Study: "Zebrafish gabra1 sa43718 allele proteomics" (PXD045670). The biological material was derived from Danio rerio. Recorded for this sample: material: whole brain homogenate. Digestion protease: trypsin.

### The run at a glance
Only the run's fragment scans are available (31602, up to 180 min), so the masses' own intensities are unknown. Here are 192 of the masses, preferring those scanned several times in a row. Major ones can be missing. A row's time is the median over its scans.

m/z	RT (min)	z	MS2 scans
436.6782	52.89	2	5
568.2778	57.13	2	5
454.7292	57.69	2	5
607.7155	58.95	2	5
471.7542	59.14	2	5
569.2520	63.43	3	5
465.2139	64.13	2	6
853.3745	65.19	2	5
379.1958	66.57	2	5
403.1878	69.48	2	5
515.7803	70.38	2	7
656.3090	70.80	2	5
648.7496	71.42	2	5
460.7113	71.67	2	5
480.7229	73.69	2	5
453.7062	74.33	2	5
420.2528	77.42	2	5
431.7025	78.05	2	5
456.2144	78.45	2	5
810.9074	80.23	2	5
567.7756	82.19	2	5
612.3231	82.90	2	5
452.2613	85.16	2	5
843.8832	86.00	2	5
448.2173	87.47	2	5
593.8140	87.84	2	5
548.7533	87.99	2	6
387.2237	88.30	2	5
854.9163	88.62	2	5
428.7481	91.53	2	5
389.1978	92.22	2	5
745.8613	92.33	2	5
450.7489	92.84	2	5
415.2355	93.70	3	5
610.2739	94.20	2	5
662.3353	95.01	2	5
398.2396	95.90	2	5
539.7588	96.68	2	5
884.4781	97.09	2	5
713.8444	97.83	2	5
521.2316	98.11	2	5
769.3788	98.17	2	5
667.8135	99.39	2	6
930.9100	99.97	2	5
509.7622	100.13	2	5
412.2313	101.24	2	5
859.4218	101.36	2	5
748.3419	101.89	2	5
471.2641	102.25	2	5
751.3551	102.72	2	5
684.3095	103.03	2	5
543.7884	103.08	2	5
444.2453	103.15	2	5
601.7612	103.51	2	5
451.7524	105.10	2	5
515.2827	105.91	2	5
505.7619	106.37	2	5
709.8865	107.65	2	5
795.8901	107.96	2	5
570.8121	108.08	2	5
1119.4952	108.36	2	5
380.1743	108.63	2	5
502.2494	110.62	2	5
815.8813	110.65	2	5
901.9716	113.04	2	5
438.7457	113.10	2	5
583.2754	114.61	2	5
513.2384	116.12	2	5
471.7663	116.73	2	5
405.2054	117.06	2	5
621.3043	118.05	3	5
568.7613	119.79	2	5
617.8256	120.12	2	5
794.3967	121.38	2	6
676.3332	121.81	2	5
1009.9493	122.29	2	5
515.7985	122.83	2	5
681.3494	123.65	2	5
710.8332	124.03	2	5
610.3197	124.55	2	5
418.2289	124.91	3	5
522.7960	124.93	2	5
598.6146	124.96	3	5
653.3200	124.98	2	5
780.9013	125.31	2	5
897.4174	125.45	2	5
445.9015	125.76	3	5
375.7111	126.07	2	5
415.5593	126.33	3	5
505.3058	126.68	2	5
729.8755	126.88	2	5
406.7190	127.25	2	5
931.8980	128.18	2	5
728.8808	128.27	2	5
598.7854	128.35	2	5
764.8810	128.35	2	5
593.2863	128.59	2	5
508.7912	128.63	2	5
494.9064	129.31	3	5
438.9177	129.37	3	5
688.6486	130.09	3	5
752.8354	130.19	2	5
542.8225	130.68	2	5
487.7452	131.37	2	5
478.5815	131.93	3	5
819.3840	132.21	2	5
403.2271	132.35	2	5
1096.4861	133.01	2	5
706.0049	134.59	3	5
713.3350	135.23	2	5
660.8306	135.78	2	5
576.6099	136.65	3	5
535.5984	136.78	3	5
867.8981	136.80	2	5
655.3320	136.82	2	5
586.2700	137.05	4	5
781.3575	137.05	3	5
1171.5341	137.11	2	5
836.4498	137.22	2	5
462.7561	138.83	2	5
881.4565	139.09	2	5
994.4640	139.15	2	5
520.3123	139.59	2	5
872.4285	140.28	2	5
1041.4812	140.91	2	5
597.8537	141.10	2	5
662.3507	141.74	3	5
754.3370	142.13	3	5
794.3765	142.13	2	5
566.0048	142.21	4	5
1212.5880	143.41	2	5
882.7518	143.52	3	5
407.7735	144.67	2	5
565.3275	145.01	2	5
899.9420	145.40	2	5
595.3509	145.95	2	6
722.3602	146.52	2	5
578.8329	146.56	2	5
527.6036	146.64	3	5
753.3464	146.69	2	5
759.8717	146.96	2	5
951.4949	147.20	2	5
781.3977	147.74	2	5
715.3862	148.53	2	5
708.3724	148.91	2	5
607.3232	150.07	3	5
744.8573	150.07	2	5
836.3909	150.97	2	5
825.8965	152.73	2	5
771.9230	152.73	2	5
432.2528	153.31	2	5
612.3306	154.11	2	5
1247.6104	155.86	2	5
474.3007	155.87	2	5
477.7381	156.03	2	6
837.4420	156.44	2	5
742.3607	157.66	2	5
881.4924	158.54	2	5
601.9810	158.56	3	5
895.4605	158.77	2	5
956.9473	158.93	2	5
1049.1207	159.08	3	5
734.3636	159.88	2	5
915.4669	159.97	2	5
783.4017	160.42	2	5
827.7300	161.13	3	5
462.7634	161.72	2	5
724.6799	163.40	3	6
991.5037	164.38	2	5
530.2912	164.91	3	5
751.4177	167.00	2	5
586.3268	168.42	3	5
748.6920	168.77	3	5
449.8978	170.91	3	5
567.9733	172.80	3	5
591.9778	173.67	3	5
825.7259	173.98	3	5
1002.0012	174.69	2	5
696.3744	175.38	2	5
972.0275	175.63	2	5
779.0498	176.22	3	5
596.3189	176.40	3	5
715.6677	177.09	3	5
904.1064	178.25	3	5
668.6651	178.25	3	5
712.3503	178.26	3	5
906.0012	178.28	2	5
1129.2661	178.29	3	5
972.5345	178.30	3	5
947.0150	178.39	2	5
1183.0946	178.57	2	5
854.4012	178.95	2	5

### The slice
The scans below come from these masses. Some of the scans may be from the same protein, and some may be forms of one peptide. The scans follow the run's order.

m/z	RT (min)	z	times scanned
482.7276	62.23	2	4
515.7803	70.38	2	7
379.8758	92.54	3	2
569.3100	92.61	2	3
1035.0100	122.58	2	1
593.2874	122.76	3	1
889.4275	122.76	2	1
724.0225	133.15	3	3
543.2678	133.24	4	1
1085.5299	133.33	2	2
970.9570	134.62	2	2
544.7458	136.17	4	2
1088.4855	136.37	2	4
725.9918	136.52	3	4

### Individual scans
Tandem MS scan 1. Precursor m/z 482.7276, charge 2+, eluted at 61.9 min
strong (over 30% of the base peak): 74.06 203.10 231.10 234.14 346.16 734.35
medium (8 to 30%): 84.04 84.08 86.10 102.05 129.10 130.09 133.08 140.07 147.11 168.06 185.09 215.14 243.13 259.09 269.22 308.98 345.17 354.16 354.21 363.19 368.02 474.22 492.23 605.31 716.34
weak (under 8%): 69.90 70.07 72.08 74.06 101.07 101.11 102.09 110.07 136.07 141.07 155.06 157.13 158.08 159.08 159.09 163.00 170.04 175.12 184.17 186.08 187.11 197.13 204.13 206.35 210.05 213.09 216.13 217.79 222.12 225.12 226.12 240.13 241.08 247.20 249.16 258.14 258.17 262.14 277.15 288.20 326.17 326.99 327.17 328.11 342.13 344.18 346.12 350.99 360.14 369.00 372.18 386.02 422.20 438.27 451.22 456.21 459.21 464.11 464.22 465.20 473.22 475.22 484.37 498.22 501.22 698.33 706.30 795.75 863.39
Interpretation: TEELEESK
Match probability: 99%
Source protein: Myosin, heavy polypeptide 1.1, skeletal muscle (myhz1.1, B8A568)
Assignments:
- 74.06: a1
- 84.04: E-H2O immonium
- 84.08: K-NH3 immonium
- 86.10: L/I immonium
- 101.11: K immonium
- 102.05: E immonium
- 129.10: y1-H2O
- 130.09: y1-NH3
- 147.11: y1
- 203.10: a2
- 213.09: b2-H2O
- 215.14: internal EL-CO
- 216.13: y2-H2O
- 225.12: internal EL-H2O
- 231.10: b2
- 234.14: y2
- 241.08: internal EE-H2O
- 243.13: internal EL
- 259.09: internal EE
- 342.13: b3-H2O
- 345.17: y3-H2O
- 346.16: y3-NH3
- 360.14: b3
- 363.19: y3
- 372.18: internal EEL
- 459.21: internal LEES
- 473.22: b4
- 474.22: y4-H2O
- 492.23: y4
- 501.22: internal EELE
- 605.31: y5
- 716.34: y6-H2O
- 734.35: y6
- 863.39: y7

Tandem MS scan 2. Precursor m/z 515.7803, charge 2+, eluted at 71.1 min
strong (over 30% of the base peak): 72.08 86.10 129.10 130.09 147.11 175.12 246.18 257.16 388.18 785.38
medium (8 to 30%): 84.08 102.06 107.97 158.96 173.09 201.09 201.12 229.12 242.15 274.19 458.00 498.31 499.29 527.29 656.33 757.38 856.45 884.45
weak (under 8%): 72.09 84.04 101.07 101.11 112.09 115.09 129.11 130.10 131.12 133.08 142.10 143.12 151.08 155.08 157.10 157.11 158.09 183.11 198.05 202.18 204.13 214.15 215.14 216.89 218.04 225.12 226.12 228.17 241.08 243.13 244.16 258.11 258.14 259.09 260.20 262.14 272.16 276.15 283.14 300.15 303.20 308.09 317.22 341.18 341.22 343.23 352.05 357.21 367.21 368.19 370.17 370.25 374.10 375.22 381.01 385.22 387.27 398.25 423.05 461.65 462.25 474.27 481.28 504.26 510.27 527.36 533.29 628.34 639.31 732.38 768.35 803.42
Interpretation: RQLEEEVK
Match probability: 50%
Alternatives: RQIEEEVK, probability 50%
Source protein: Myosin, heavy polypeptide 1.1, skeletal muscle (myhz1.1, B8A568)
Assignments for the leading candidate:
- 72.08: V immonium
- 84.04: E-H2O immonium
- 84.08: K-NH3 immonium
- 86.10: L/I immonium
- 101.07: Q immonium
- 101.11: K immonium
- 102.06: E immonium
- 112.09: R-NH3 immonium
- 129.10: y1-H2O
- 129.11: a1
- 130.09: y1-NH3
- 147.11: y1
- 228.17: y2-H2O
- 246.18: y2
- 357.21: y3-H2O
- 370.25: a3
- 375.22: y3
- 398.25: b3
- 504.26: y4
- 510.27: b4-NH3
- 527.29: b4
- 628.34: a5
- 639.31: b5-NH3
- 656.33: b5
- 757.38: a6
- 768.35: b6-NH3
- 785.38: b6
- 856.45: y7-H2O
- 884.45: b7

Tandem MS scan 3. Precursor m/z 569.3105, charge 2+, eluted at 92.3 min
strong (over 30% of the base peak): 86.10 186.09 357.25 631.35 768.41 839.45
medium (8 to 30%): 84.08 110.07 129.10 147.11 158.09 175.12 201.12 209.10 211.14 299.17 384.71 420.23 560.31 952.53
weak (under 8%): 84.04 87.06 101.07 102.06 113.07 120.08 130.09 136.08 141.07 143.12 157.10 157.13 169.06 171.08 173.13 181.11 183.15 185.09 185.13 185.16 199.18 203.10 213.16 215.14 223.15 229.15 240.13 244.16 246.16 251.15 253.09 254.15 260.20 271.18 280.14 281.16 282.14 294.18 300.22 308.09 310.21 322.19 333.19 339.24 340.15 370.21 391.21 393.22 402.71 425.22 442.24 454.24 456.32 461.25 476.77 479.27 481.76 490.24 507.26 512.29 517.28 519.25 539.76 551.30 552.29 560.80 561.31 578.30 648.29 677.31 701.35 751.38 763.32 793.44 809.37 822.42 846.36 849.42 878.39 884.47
Interpretation: NALAHAVQSAR
Match probability: 99%
Source protein: Myosin, heavy polypeptide 1.1, skeletal muscle (myhz1.1, B8A568)
Assignments:
- 84.04: Q-NH3 immonium
- 86.10: L/I immonium
- 87.06: a1
- 101.07: Q immonium
- 110.07: H immonium
- 157.13: internal AL-CO
- 158.09: a2
- 169.06: b2-NH3
- 175.12: y1
- 181.11: internal AH-CO
- 185.13: internal AL
- 186.09: b2
- 209.10: internal AH
- 246.16: y2
- 271.18: a3
- 280.14: internal AHA
- 281.16: b3-H2O
- 282.14: b3-NH3
- 299.17: b3
- 322.19: internal LAH
- 333.19: y3
- 370.21: b4
- 384.71: y7^2
- 393.22: internal ALAH
- 420.23: y8^2
- 461.25: y4
- 476.77: y9^2
- 479.27: a5
- 490.24: b5-NH3
- 507.26: b5
- 512.29: y10^2
- 560.31: y5
- 560.80: precursor-NH3^2
- 578.30: b6
- 631.35: y6
- 751.38: y7-NH3
- 768.41: y7
- 822.42: y8-NH3
- 839.45: y8
- 952.53: y9

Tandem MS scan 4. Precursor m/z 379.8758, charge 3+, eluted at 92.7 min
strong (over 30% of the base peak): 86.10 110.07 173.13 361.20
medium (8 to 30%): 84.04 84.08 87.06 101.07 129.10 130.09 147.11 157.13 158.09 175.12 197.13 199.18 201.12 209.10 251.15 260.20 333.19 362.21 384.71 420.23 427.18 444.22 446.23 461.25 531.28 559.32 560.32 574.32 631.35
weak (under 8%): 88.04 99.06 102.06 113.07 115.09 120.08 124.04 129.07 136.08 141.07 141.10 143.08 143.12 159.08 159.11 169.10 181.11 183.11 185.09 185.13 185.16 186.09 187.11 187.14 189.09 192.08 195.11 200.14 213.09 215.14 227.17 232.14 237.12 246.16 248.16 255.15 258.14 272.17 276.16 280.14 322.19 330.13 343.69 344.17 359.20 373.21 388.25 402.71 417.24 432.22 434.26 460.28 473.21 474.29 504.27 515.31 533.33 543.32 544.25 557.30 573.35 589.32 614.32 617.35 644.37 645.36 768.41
The same neutral mass as scan 3, at another charge and at about the same time. Recurring here: that scan's y2, y3, y4, y5, y6, y7, y7^2 and y8^2.
Interpretation: NALAHAVQSAR
Match probability: 99%
Source protein: Myosin, heavy polypeptide 1.1, skeletal muscle (myhz1.1, B8A568)
Assignments:
- 84.04: Q-NH3 immonium
- 86.10: L/I immonium
- 87.06: a1
- 101.07: Q immonium
- 110.07: H immonium
- 158.09: a2
- 175.12: y1
- 186.09: b2
- 246.16: y2
- 280.14: internal AHA
- 322.19: internal LAH
- 333.19: y3
- 384.71: y7^2
- 420.23: y8^2
- 444.22: y4-NH3
- 461.25: y4
- 560.32: y5
- 614.32: y6-NH3
- 631.35: y6
- 768.41: y7

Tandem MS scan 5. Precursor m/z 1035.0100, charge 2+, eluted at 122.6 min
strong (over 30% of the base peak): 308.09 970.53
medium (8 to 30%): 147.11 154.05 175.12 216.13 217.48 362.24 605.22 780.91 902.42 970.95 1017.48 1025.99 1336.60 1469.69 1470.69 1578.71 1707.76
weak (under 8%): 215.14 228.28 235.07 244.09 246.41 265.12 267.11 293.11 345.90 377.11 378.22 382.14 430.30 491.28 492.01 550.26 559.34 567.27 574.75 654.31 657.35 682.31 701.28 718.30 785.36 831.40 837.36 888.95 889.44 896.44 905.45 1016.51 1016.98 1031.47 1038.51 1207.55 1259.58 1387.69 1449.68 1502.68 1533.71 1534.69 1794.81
Interpretation: YETDAIQRTEELEESKK
Match probability: 99%
Source protein: Myosin, heavy polypeptide 1.1, skeletal muscle (myhz1.1, B8A568)
Assignments:
- 147.11: y1
- 265.12: a2
- 293.11: b2
- 362.24: y3
- 491.28: y4
- 780.91: y13^2
- 888.95: y15^2
- 1025.99: precursor-H2O^2
- 1207.55: b10
- 1336.60: b11
- 1449.68: b12
- 1578.71: b13
- 1707.76: b14
- 1794.81: b15

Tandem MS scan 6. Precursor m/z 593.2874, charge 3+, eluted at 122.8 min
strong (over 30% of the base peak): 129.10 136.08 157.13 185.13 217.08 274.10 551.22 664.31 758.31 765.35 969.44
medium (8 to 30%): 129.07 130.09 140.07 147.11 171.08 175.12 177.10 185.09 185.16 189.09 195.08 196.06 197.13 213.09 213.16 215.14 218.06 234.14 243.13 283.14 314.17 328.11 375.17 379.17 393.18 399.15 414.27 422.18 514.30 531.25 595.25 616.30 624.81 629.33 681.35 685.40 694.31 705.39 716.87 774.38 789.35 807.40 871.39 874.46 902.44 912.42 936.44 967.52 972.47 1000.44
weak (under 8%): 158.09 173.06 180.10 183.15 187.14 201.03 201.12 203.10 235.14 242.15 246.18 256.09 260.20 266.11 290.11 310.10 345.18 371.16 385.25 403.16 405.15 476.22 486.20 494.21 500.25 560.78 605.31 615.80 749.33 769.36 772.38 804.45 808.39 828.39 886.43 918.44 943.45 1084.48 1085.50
Against scan 1, the neutral mass is about 813.40 Da heavier. Recurring here: scan 1's y1, y2 and y5.
Interpretation: ETDAIQRTEELEESK
Match probability: 90%
Source protein: Myosin, heavy polypeptide 1.1, skeletal muscle (myhz1.1, B8A568)
Assignments:
- 129.10: y1-H2O
- 130.09: y1-NH3
- 147.11: y1
- 203.10: a2
- 213.09: b2-H2O
- 234.14: y2
- 328.11: b3-H2O
- 345.18: y3-H2O
- 399.15: b4-H2O
- 560.78: y9^2
- 605.31: y5
- 615.80: y10-H2O^2
- 616.30: y10-NH3^2
- 624.81: y10^2
- 681.35: y11^2
- 716.87: y12^2
- 774.38: y13^2

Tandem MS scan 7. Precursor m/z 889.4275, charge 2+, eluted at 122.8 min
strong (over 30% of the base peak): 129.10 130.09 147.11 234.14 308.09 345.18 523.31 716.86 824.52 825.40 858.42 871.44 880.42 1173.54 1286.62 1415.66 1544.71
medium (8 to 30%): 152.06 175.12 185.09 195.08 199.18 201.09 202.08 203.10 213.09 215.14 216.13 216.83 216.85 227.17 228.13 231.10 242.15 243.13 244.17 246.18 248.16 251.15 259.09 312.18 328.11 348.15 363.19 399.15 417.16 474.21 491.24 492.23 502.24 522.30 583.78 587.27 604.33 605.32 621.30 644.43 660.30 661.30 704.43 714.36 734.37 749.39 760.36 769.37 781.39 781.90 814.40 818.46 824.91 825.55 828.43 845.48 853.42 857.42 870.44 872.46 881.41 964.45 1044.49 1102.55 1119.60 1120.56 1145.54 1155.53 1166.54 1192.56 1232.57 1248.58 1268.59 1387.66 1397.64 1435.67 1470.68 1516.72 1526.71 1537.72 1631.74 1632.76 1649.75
Same neutral mass as scan 6, in a different charge state and at about the same time. Shared peaks include scan 6's y1, y2, y5 and y12^2.
Interpretation: ETDAIQRTEELEESK
Match probability: 99%
Source protein: Myosin, heavy polypeptide 1.1, skeletal muscle (myhz1.1, B8A568)
Assignments:
- 129.10: y1-H2O
- 130.09: y1-NH3
- 147.11: y1
- 203.10: a2
- 213.09: b2-H2O
- 215.14: internal EL-CO
- 216.13: y2-H2O
- 231.10: b2
- 234.14: y2
- 242.15: internal IQ
- 243.13: internal EL
- 259.09: internal EE
- 328.11: b3-H2O
- 345.18: y3-H2O
- 363.19: y3
- 399.15: b4-H2O
- 417.16: b4
- 474.21: y4-H2O
- 492.23: y4
- 587.27: b10^2
- 605.32: y5
- 716.86: y12^2
- 734.37: y6
- 814.40: b7
- 824.91: y14^2
- 880.42: precursor-H2O^2
- 964.45: y8
- 1044.49: b9
- 1102.55: y9-H2O
- 1120.56: y9
- 1145.54: a10
- 1155.53: b10-H2O
- 1173.54: b10
- 1248.58: y10
- 1286.62: b11
- 1387.66: a12
- 1397.64: b12-H2O
- 1415.66: b12
- 1516.72: a13
- 1526.71: b13-H2O
- 1544.71: b13
- 1631.74: b14

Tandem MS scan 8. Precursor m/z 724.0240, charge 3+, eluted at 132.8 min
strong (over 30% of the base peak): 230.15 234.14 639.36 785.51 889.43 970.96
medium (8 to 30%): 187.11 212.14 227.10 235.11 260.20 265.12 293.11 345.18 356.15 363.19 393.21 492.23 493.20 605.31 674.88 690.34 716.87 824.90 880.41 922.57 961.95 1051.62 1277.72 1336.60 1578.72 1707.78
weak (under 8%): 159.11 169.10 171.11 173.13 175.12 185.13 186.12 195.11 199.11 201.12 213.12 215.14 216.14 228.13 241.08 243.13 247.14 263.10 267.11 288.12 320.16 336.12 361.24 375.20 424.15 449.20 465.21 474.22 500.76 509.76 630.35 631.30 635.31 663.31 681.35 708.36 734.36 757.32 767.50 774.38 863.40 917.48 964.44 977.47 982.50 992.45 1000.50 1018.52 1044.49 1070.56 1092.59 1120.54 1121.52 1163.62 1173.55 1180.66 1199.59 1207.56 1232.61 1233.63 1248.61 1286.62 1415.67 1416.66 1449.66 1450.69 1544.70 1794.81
Against scan 7, this peptide measures about 392.21 Da heavier. Recurring here: that scan's y4, y5, y6, y8, y9, y10, y12^2 and y14^2.
Interpretation: TKYETDAIQRTEELEESK
Match probability: 99%
Source protein: Myosin, heavy polypeptide 1.1, skeletal muscle (myhz1.1, B8A568)
Assignments:
- 185.13: internal AI
- 212.14: b2-H2O
- 213.12: b2-NH3
- 215.14: internal EL-CO
- 216.14: y2-H2O
- 230.15: b2
- 234.14: y2
- 243.13: internal EL
- 265.12: internal YE-CO
- 288.12: internal TDA
- 293.11: internal YE
- 345.18: y3-H2O
- 363.19: y3
- 375.20: b3-H2O
- 393.21: b3
- 474.22: y4-H2O
- 492.23: y4
- 605.31: y5
- 681.35: y11^2
- 690.34: y17^3
- 716.87: y12^2
- 734.36: y6
- 774.38: y13^2
- 824.90: y14^2
- 863.40: y7
- 880.41: y15-H2O^2
- 889.43: y15^2
- 961.95: y16-H2O^2
- 964.44: y8
- 970.96: y16^2
- 1120.54: y9
- 1248.61: y10

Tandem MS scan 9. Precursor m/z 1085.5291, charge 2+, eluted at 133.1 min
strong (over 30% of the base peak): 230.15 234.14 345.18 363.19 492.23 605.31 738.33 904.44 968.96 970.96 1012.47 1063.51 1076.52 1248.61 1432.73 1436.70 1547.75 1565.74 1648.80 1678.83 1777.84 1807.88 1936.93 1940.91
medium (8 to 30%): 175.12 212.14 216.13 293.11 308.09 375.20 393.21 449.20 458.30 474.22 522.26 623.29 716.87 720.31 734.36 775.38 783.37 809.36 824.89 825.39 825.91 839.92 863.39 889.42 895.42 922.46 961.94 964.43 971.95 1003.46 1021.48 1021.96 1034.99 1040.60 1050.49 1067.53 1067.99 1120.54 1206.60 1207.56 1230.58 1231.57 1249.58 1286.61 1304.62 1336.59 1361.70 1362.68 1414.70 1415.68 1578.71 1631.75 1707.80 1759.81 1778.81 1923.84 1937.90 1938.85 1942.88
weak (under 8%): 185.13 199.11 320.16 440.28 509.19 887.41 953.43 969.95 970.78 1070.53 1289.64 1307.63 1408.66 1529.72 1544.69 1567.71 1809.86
The same neutral mass as scan 8, in a different charge state and at about the same time. The peaks in common include that scan's y6, y7, y9, y10, y12^2, y14^2, y15^2 and y16^2.
Interpretation: TKYETDAIQRTEELEESK
Match probability: 99%
Source protein: Myosin, heavy polypeptide 1.1, skeletal muscle (myhz1.1, B8A568)
Assignments:
- 185.13: internal AI
- 212.14: b2-H2O
- 216.13: y2-H2O
- 230.15: b2
- 234.14: y2
- 293.11: internal YE
- 345.18: y3-H2O
- 363.19: y3
- 375.20: b3-H2O
- 393.21: b3
- 474.22: y4-H2O
- 492.23: y4
- 509.19: internal YETD
- 522.26: b4
- 605.31: y5
- 716.87: y12^2
- 720.31: b6-H2O
- 734.36: y6
- 738.33: b6
- 783.37: b13^2
- 809.36: b7
- 824.89: y14^2
- 825.39: y14^2 isotope
- 839.92: b14^2
- 863.39: y7
- 889.42: y15^2
- 895.42: b15-H2O^2
- 904.44: b15^2
- 922.46: b8
- 961.94: y16-H2O^2
- 968.96: b16^2
- 970.96: y16^2
- 1003.46: b17-H2O^2
- 1012.47: b17^2
- 1076.52: precursor-H2O^2
- 1120.54: y9
- 1206.60: b10
- 1230.58: y10-H2O
- 1231.57: y10-NH3
- 1248.61: y10
- 1289.64: b11-H2O
- 1361.70: y11
- 1414.70: y12-H2O
- 1415.68: y12-NH3
- 1432.73: y12
- 1436.70: b12
- 1547.75: y13
- 1565.74: b13
- 1631.75: y14-NH3
- 1648.80: y14
- 1678.83: b14
- 1777.84: y15
- 1807.88: b15
- 1936.93: b16
- 1940.91: y16

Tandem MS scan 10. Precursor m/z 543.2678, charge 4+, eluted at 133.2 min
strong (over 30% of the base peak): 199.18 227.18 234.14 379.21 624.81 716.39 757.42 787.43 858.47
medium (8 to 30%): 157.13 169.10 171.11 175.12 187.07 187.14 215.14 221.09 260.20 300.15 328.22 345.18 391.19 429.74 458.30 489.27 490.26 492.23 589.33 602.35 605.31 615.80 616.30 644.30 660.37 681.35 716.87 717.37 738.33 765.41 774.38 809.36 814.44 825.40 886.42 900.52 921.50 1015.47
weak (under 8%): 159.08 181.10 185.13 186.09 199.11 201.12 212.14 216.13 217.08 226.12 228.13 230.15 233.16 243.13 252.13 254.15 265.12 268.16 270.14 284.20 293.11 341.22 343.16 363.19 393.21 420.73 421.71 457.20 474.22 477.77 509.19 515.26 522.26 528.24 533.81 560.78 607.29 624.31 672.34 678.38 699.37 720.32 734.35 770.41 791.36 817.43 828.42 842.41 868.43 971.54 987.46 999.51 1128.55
Same neutral mass as scan 9, at another charge and at about the same time. The peaks in common include scan 9's b6, b7, y2, y3, y4, y5, y6 and y12^2.
Interpretation: TKYETDAIQRTEELEESK
Match probability: 99%
Source protein: Myosin, heavy polypeptide 1.1, skeletal muscle (myhz1.1, B8A568)
Assignments:
- 212.14: b2-H2O
- 216.13: y2-H2O
- 230.15: b2
- 234.14: y2
- 300.15: internal DAI
- 345.18: y3-H2O
- 363.19: y3
- 393.21: b3
- 474.22: y4-H2O
- 492.23: y4
- 509.19: internal YETD
- 515.26: internal QRTE
- 522.26: b4
- 560.78: y9^2
- 605.31: y5
- 615.80: y10-H2O^2
- 616.30: y10-NH3^2
- 624.81: y10^2
- 672.34: y11-H2O^2
- 681.35: y11^2
- 716.87: y12^2
- 717.37: y12^2 isotope
- 720.32: b6-H2O
- 734.35: y6
- 738.33: b6
- 774.38: y13^2
- 791.36: b7-H2O
- 809.36: b7
Likely also present: LITPAVVSER (2+, m/z 542.82): y1 175.12, b2 227.18, b3 328.22, y3 391.19, y4 490.26, y5 589.33, y6 660.37, y7 757.42, y8 858.47

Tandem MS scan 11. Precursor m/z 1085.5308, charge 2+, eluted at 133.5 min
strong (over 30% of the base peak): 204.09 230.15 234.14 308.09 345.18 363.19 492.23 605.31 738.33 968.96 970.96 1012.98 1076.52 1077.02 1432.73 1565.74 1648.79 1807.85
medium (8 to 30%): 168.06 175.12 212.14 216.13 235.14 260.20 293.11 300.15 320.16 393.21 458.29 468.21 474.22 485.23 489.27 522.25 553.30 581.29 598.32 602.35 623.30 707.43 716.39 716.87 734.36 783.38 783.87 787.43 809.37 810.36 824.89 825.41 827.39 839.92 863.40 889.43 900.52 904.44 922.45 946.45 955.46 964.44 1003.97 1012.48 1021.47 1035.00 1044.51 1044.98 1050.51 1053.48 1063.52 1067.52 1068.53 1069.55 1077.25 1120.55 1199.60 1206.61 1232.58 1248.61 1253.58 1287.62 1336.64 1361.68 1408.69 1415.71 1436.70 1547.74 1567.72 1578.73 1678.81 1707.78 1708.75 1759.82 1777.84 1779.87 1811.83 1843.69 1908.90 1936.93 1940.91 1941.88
Same neutral mass as scan 8, in a different charge state. Recurring here: scan 8's y7, y8, y9, y10, y12^2, y14^2, y15^2 and y16^2.
Interpretation: TKYETDAIQRTEELEESK
Match probability: 99%
Source protein: Myosin, heavy polypeptide 1.1, skeletal muscle (myhz1.1, B8A568)
Assignments:
- 212.14: b2-H2O
- 216.13: y2-H2O
- 230.15: b2
- 234.14: y2
- 293.11: internal YE
- 300.15: internal DAI
- 345.18: y3-H2O
- 363.19: y3
- 393.21: b3
- 474.22: y4-H2O
- 492.23: y4
- 522.25: b4
- 605.31: y5
- 623.30: b5
- 716.87: y12^2
- 734.36: y6
- 738.33: b6
- 783.38: b13^2
- 809.37: b7
- 824.89: y14^2
- 839.92: b14^2
- 863.40: y7
- 889.43: y15^2
- 904.44: b15^2
- 922.45: b8
- 964.44: y8
- 968.96: b16^2
- 970.96: y16^2
- 1003.97: b17-NH3^2
- 1012.48: b17^2
- 1012.98: b17^2 isotope
- 1035.00: y17^2
- 1050.51: b9
- 1076.52: precursor-H2O^2
- 1077.02: precursor-NH3^2
- 1120.55: y9
- 1206.61: b10
- 1248.61: y10
- 1361.68: y11
- 1415.71: y12-NH3
- 1432.73: y12
- 1436.70: b12
- 1547.74: y13
- 1565.74: b13
- 1648.79: y14
- 1678.81: b14
- 1759.82: y15-H2O
- 1777.84: y15
- 1779.87: a15
- 1807.85: b15
- 1936.93: b16
- 1940.91: y16

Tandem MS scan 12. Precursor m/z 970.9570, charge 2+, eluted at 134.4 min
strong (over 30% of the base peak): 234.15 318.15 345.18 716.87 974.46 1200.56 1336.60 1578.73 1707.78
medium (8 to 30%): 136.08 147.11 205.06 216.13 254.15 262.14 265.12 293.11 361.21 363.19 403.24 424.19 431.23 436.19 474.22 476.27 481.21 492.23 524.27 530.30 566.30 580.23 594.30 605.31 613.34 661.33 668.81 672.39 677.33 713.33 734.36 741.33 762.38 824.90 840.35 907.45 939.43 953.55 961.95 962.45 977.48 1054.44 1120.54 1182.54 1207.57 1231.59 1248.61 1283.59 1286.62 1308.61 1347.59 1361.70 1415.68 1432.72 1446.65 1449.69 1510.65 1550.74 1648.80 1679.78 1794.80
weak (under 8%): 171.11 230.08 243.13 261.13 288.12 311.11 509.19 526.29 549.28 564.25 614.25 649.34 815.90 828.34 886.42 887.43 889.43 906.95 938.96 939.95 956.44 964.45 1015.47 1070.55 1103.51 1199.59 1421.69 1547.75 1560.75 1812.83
Against scan 5, the neutral mass is about 128.11 Da lighter. The peaks in common include scan 5's b2, b10, b11, b12, b13, b14, b15 and y1. Moved by the same mass, divided by the ion's charge: that scan's y13^2 to 716.87 (y12^2 here), y15^2 to 824.90 (y14^2 here).
Interpretation: YETDAIQRTEELEESK
Match probability: 99%
Source protein: Myosin, heavy polypeptide 1.1, skeletal muscle (myhz1.1, B8A568)
Assignments:
- 136.08: Y immonium
- 147.11: y1
- 216.13: y2-H2O
- 234.15: y2
- 243.13: internal EL
- 265.12: a2
- 288.12: internal TDA
- 293.11: b2
- 345.18: y3-H2O
- 363.19: y3
- 474.22: y4-H2O
- 492.23: y4
- 509.19: b4
- 580.23: b5
- 605.31: y5
- 668.81: b11^2
- 716.87: y12^2
- 734.36: y6
- 815.90: y14-H2O^2
- 824.90: y14^2
- 889.43: y15^2
- 961.95: precursor-H2O^2
- 962.45: precursor-NH3^2
- 964.45: y8
- 977.48: b8
- 1120.54: y9
- 1207.57: b10
- 1248.61: y10
- 1308.61: a11
- 1336.60: b11
- 1361.70: y11
- 1421.69: a12
- 1432.72: y12
- 1449.69: b12
- 1547.75: y13
- 1550.74: a13
- 1578.73: b13
- 1648.80: y14
- 1679.78: a14
- 1707.78: b14
- 1794.80: b15
Likely also present: LGM(+15.99)LYM(+15.99)PEPDTHYVDK (2+, m/z 970.94): b2 171.11, y2 262.14, b3 318.15, y3 361.21, b4 431.23, y4 524.27, b5 594.30, y5 661.33, b6 741.33, y6 762.38, y8 974.46, y10 1200.56, y11 1347.59, y12 1510.65

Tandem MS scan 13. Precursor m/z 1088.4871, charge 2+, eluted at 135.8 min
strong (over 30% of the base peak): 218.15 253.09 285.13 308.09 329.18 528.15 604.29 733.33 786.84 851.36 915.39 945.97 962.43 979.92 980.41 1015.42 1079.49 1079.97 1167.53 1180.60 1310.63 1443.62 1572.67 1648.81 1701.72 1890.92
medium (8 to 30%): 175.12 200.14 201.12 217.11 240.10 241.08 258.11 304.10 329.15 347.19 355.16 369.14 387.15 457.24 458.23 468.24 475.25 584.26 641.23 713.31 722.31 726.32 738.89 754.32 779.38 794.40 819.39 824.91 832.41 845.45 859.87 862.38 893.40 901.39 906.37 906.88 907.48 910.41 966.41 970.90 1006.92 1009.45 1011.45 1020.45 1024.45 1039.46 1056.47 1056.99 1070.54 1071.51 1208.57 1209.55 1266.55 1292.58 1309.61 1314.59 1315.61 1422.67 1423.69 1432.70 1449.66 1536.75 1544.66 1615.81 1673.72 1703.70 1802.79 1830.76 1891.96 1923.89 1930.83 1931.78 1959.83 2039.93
Interpretation: HDC(+57.02)DLLREQFEEEQEAK
Match probability: 99%
Source protein: Myosin, heavy polypeptide 1.1, skeletal muscle (myhz1.1, B8A568)
Assignments:
- 200.14: y2-H2O
- 201.12: y2-NH3
- 218.15: y2
- 240.10: internal EQ-H2O
- 253.09: b2
- 258.11: internal EQ
- 329.15: internal QEA
- 329.18: y3-H2O
- 347.19: y3
- 369.14: internal EEQ-H2O
- 387.15: internal EEQ
- 457.24: y4-H2O
- 458.23: y4-NH3
- 475.25: y4
- 528.15: b4
- 584.26: b9^2
- 604.29: y5
- 641.23: b5
- 713.31: b11-H2O^2
- 722.31: b11^2
- 726.32: a6
- 733.33: y6
- 754.32: b6
- 786.84: b12^2
- 824.91: y13^2
- 851.36: b13^2
- 862.38: y7
- 893.40: b7-NH3
- 906.37: b14-H2O^2
- 906.88: b14-NH3^2
- 910.41: b7
- 915.39: b14^2
- 962.43: y15^2
- 970.90: b15-H2O^2
- 979.92: b15^2
- 980.41: b15^2 isotope
- 1006.92: b16-NH3^2
- 1009.45: y8
- 1011.45: y16-NH3^2
- 1015.42: b16^2
- 1039.46: b8
- 1079.49: precursor-H2O^2
- 1079.97: precursor-NH3^2
- 1167.53: b9
- 1266.55: y10
- 1314.59: b10
- 1422.67: y11
- 1443.62: b11
- 1572.67: b12
- 1648.81: y13
- 1673.72: a13
- 1701.72: b13
- 1923.89: y15

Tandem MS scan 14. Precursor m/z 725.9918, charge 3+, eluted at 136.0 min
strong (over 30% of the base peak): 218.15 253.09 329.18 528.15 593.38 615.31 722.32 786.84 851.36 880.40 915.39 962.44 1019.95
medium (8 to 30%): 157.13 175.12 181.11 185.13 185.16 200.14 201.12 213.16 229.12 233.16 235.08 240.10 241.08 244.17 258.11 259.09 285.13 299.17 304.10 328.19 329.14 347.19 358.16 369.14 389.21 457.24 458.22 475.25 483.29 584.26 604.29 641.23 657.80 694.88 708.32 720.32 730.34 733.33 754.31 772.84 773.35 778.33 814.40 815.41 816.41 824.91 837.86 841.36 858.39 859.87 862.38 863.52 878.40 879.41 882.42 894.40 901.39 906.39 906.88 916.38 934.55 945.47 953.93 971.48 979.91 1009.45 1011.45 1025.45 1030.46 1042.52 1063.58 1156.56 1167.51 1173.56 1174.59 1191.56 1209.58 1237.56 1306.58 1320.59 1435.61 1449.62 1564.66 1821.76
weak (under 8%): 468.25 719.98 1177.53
Same neutral mass as scan 13, at another charge and at about the same time. The peaks in common include scan 13's y3, y4, y5, y6, y7, y8, y13^2 and y15^2.
Interpretation: HDC(+57.02)DLLREQFEEEQEAK
Match probability: 99%
Source protein: Myosin, heavy polypeptide 1.1, skeletal muscle (myhz1.1, B8A568)
Assignments:
- 200.14: y2-H2O
- 201.12: y2-NH3
- 218.15: y2
- 229.12: internal DL
- 235.08: b2-H2O
- 240.10: internal EQ-H2O
- 241.08: internal EE-H2O
- 253.09: b2
- 258.11: internal EQ
- 259.09: internal EE
- 329.14: internal QEA
- 329.18: y3-H2O
- 347.19: y3
- 457.24: y4-H2O
- 458.22: y4-NH3
- 475.25: y4
- 528.15: b4
- 584.26: b9^2
- 604.29: y5
- 641.23: b5
- 657.80: b10^2
- 719.98: precursor-H2O^3
- 720.32: precursor-NH3^3
- 722.32: b11^2
- 733.33: y6
- 754.31: b6
- 778.33: b12-NH3^2
- 786.84: b12^2
- 824.91: y13^2
- 851.36: b13^2
- 862.38: y7
- 882.42: y14^2
- 906.39: b14-H2O^2
- 906.88: b14-NH3^2
- 915.39: b14^2
- 953.93: y15-NH3^2
- 962.44: y15^2
- 979.91: b15^2
- 1009.45: y8
- 1011.45: y16-NH3^2
- 1019.95: y16^2
- 1167.51: b9

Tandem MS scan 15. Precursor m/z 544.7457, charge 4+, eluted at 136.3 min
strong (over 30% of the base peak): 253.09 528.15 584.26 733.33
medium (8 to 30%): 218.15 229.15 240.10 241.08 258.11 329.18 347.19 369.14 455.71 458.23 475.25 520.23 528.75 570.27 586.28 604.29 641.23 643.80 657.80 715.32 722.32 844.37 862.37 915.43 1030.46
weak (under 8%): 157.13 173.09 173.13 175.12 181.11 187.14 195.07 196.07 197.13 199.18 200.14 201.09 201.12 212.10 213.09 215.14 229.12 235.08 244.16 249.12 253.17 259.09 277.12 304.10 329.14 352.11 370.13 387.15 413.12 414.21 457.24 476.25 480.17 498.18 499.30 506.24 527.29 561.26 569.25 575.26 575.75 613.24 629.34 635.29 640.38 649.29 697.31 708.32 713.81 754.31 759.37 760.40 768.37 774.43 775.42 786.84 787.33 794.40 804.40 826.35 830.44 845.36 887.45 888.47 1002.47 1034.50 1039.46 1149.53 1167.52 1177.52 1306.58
The same neutral mass as scan 14, at another charge and at about the same time. Shared peaks include that scan's b11^2, b12^2, y2, y3, y4, y5, y6 and y7.
Interpretation: HDC(+57.02)DLLREQFEEEQEAK
Match probability: 99%
Source protein: Myosin, heavy polypeptide 1.1, skeletal muscle (myhz1.1, B8A568)
Assignments:
- 173.09: internal EA-CO
- 200.14: y2-H2O
- 201.09: internal EA
- 201.12: y2-NH3
- 218.15: y2
- 229.12: internal DL
- 235.08: b2-H2O
- 240.10: internal EQ-H2O
- 249.12: internal FE-CO
- 253.09: b2
- 258.11: internal EQ
- 277.12: internal FE
- 329.14: internal QEA
- 329.18: y3-H2O
- 347.19: y3
- 369.14: internal EEQ-H2O
- 387.15: internal EEQ
- 413.12: b3
- 414.21: internal REQ
- 455.71: b7^2
- 457.24: y4-H2O
- 458.23: y4-NH3
- 475.25: y4
- 520.23: b8^2
- 527.29: internal LREQ
- 528.15: b4
- 569.25: y9^2
- 575.26: b9-H2O^2
- 575.75: b9-NH3^2
- 584.26: b9^2
- 586.28: y5-H2O
- 604.29: y5
- 613.24: a5
- 641.23: b5
- 649.29: b10-NH3^2
- 657.80: b10^2
- 713.81: b11-NH3^2
- 715.32: y6-H2O
- 722.32: b11^2
- 733.33: y6
- 754.31: b6
- 768.37: y12^2
- 786.84: b12^2
- 787.33: b12^2 isotope
- 844.37: y7-H2O
- 845.36: y7-NH3
- 862.37: y7
- 1039.46: b8
- 1167.52: b9

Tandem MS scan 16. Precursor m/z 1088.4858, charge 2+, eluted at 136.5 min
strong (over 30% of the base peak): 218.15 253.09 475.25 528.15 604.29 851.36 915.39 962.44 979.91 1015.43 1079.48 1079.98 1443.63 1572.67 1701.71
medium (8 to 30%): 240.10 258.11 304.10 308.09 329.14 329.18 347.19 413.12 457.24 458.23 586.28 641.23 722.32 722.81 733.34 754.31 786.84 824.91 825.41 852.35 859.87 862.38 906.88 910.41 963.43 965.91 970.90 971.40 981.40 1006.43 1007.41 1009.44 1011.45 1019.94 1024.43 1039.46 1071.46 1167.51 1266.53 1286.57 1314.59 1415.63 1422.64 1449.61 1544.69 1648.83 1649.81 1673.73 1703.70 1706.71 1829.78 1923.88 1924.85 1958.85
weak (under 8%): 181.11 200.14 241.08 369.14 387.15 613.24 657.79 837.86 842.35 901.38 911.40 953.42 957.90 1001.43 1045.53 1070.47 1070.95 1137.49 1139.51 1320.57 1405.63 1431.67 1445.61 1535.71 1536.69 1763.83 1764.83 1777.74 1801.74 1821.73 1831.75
The same precursor as scan 13. The peaks in common include scan 13's y7, y8, y10, y11, y13, y13^2, y15 and y15^2.
Interpretation: HDC(+57.02)DLLREQFEEEQEAK
Match probability: 99%
Source protein: Myosin, heavy polypeptide 1.1, skeletal muscle (myhz1.1, B8A568)
Assignments:
- 200.14: y2-H2O
- 218.15: y2
- 240.10: internal EQ-H2O
- 253.09: b2
- 258.11: internal EQ
- 329.14: internal QEA
- 329.18: y3-H2O
- 347.19: y3
- 369.14: internal EEQ-H2O
- 387.15: internal EEQ
- 413.12: b3
- 457.24: y4-H2O
- 458.23: y4-NH3
- 475.25: y4
- 528.15: b4
- 586.28: y5-H2O
- 604.29: y5
- 613.24: a5
- 641.23: b5
- 657.79: b10^2
- 722.32: b11^2
- 733.34: y6
- 754.31: b6
- 786.84: b12^2
- 824.91: y13^2
- 825.41: y13^2 isotope
- 842.35: b13-H2O^2
- 851.36: b13^2
- 862.38: y7
- 906.88: b14-NH3^2
- 910.41: b7
- 915.39: b14^2
- 953.42: y15-H2O^2
- 962.44: y15^2
- 970.90: b15-H2O^2
- 971.40: b15-NH3^2
- 979.91: b15^2
- 1006.43: b16-H2O^2
- 1009.44: y8
- 1011.45: y16-NH3^2
- 1015.43: b16^2
- 1019.94: y16^2
- 1039.46: b8
- 1079.48: precursor-H2O^2
- 1079.98: precursor-NH3^2
- 1137.49: y9
- 1167.51: b9
- 1266.53: y10
- 1314.59: b10
- 1405.63: y11-NH3
- 1415.63: a11
- 1422.64: y11
- 1443.63: b11
- 1544.69: a12
- 1572.67: b12
- 1648.83: y13
- 1673.73: a13
- 1701.71: b13
- 1763.83: y14
- 1764.83: y14 isotope
- 1829.78: b14
- 1923.88: y15

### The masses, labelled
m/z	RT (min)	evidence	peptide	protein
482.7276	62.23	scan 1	TEELEESK	myhz1.1
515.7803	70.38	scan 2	RQLEEEVK (I or L uncertain)	myhz1.1
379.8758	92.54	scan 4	NALAHAVQSAR	myhz1.1
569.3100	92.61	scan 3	NALAHAVQSAR	myhz1.1
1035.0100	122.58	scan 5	YETDAIQRTEELEESKK	myhz1.1
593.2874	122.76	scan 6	ETDAIQRTEELEESK	myhz1.1
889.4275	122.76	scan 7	ETDAIQRTEELEESK	myhz1.1
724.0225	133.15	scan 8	TKYETDAIQRTEELEESK	myhz1.1
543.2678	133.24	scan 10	TKYETDAIQRTEELEESK	myhz1.1
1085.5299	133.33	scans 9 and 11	TKYETDAIQRTEELEESK	myhz1.1
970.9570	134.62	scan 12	YETDAIQRTEELEESK	myhz1.1
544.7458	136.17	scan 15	HDC(+57.02)DLLREQFEEEQEAK	myhz1.1
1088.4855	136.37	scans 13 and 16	HDC(+57.02)DLLREQFEEEQEAK	myhz1.1
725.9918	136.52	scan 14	HDC(+57.02)DLLREQFEEEQEAK	myhz1.1

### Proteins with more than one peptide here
- Scans 1, 2, 3, 4, 5, 6, 7, 8, 9, 10, 11, 12, 13, 14, 15 and 16: 8 peptides of Myosin, heavy polypeptide 1.1, skeletal muscle (myhz1.1, B8A568). These scans cover residues 1319-1326, 1329-1356 and 1375-1393 of its 1937 residues.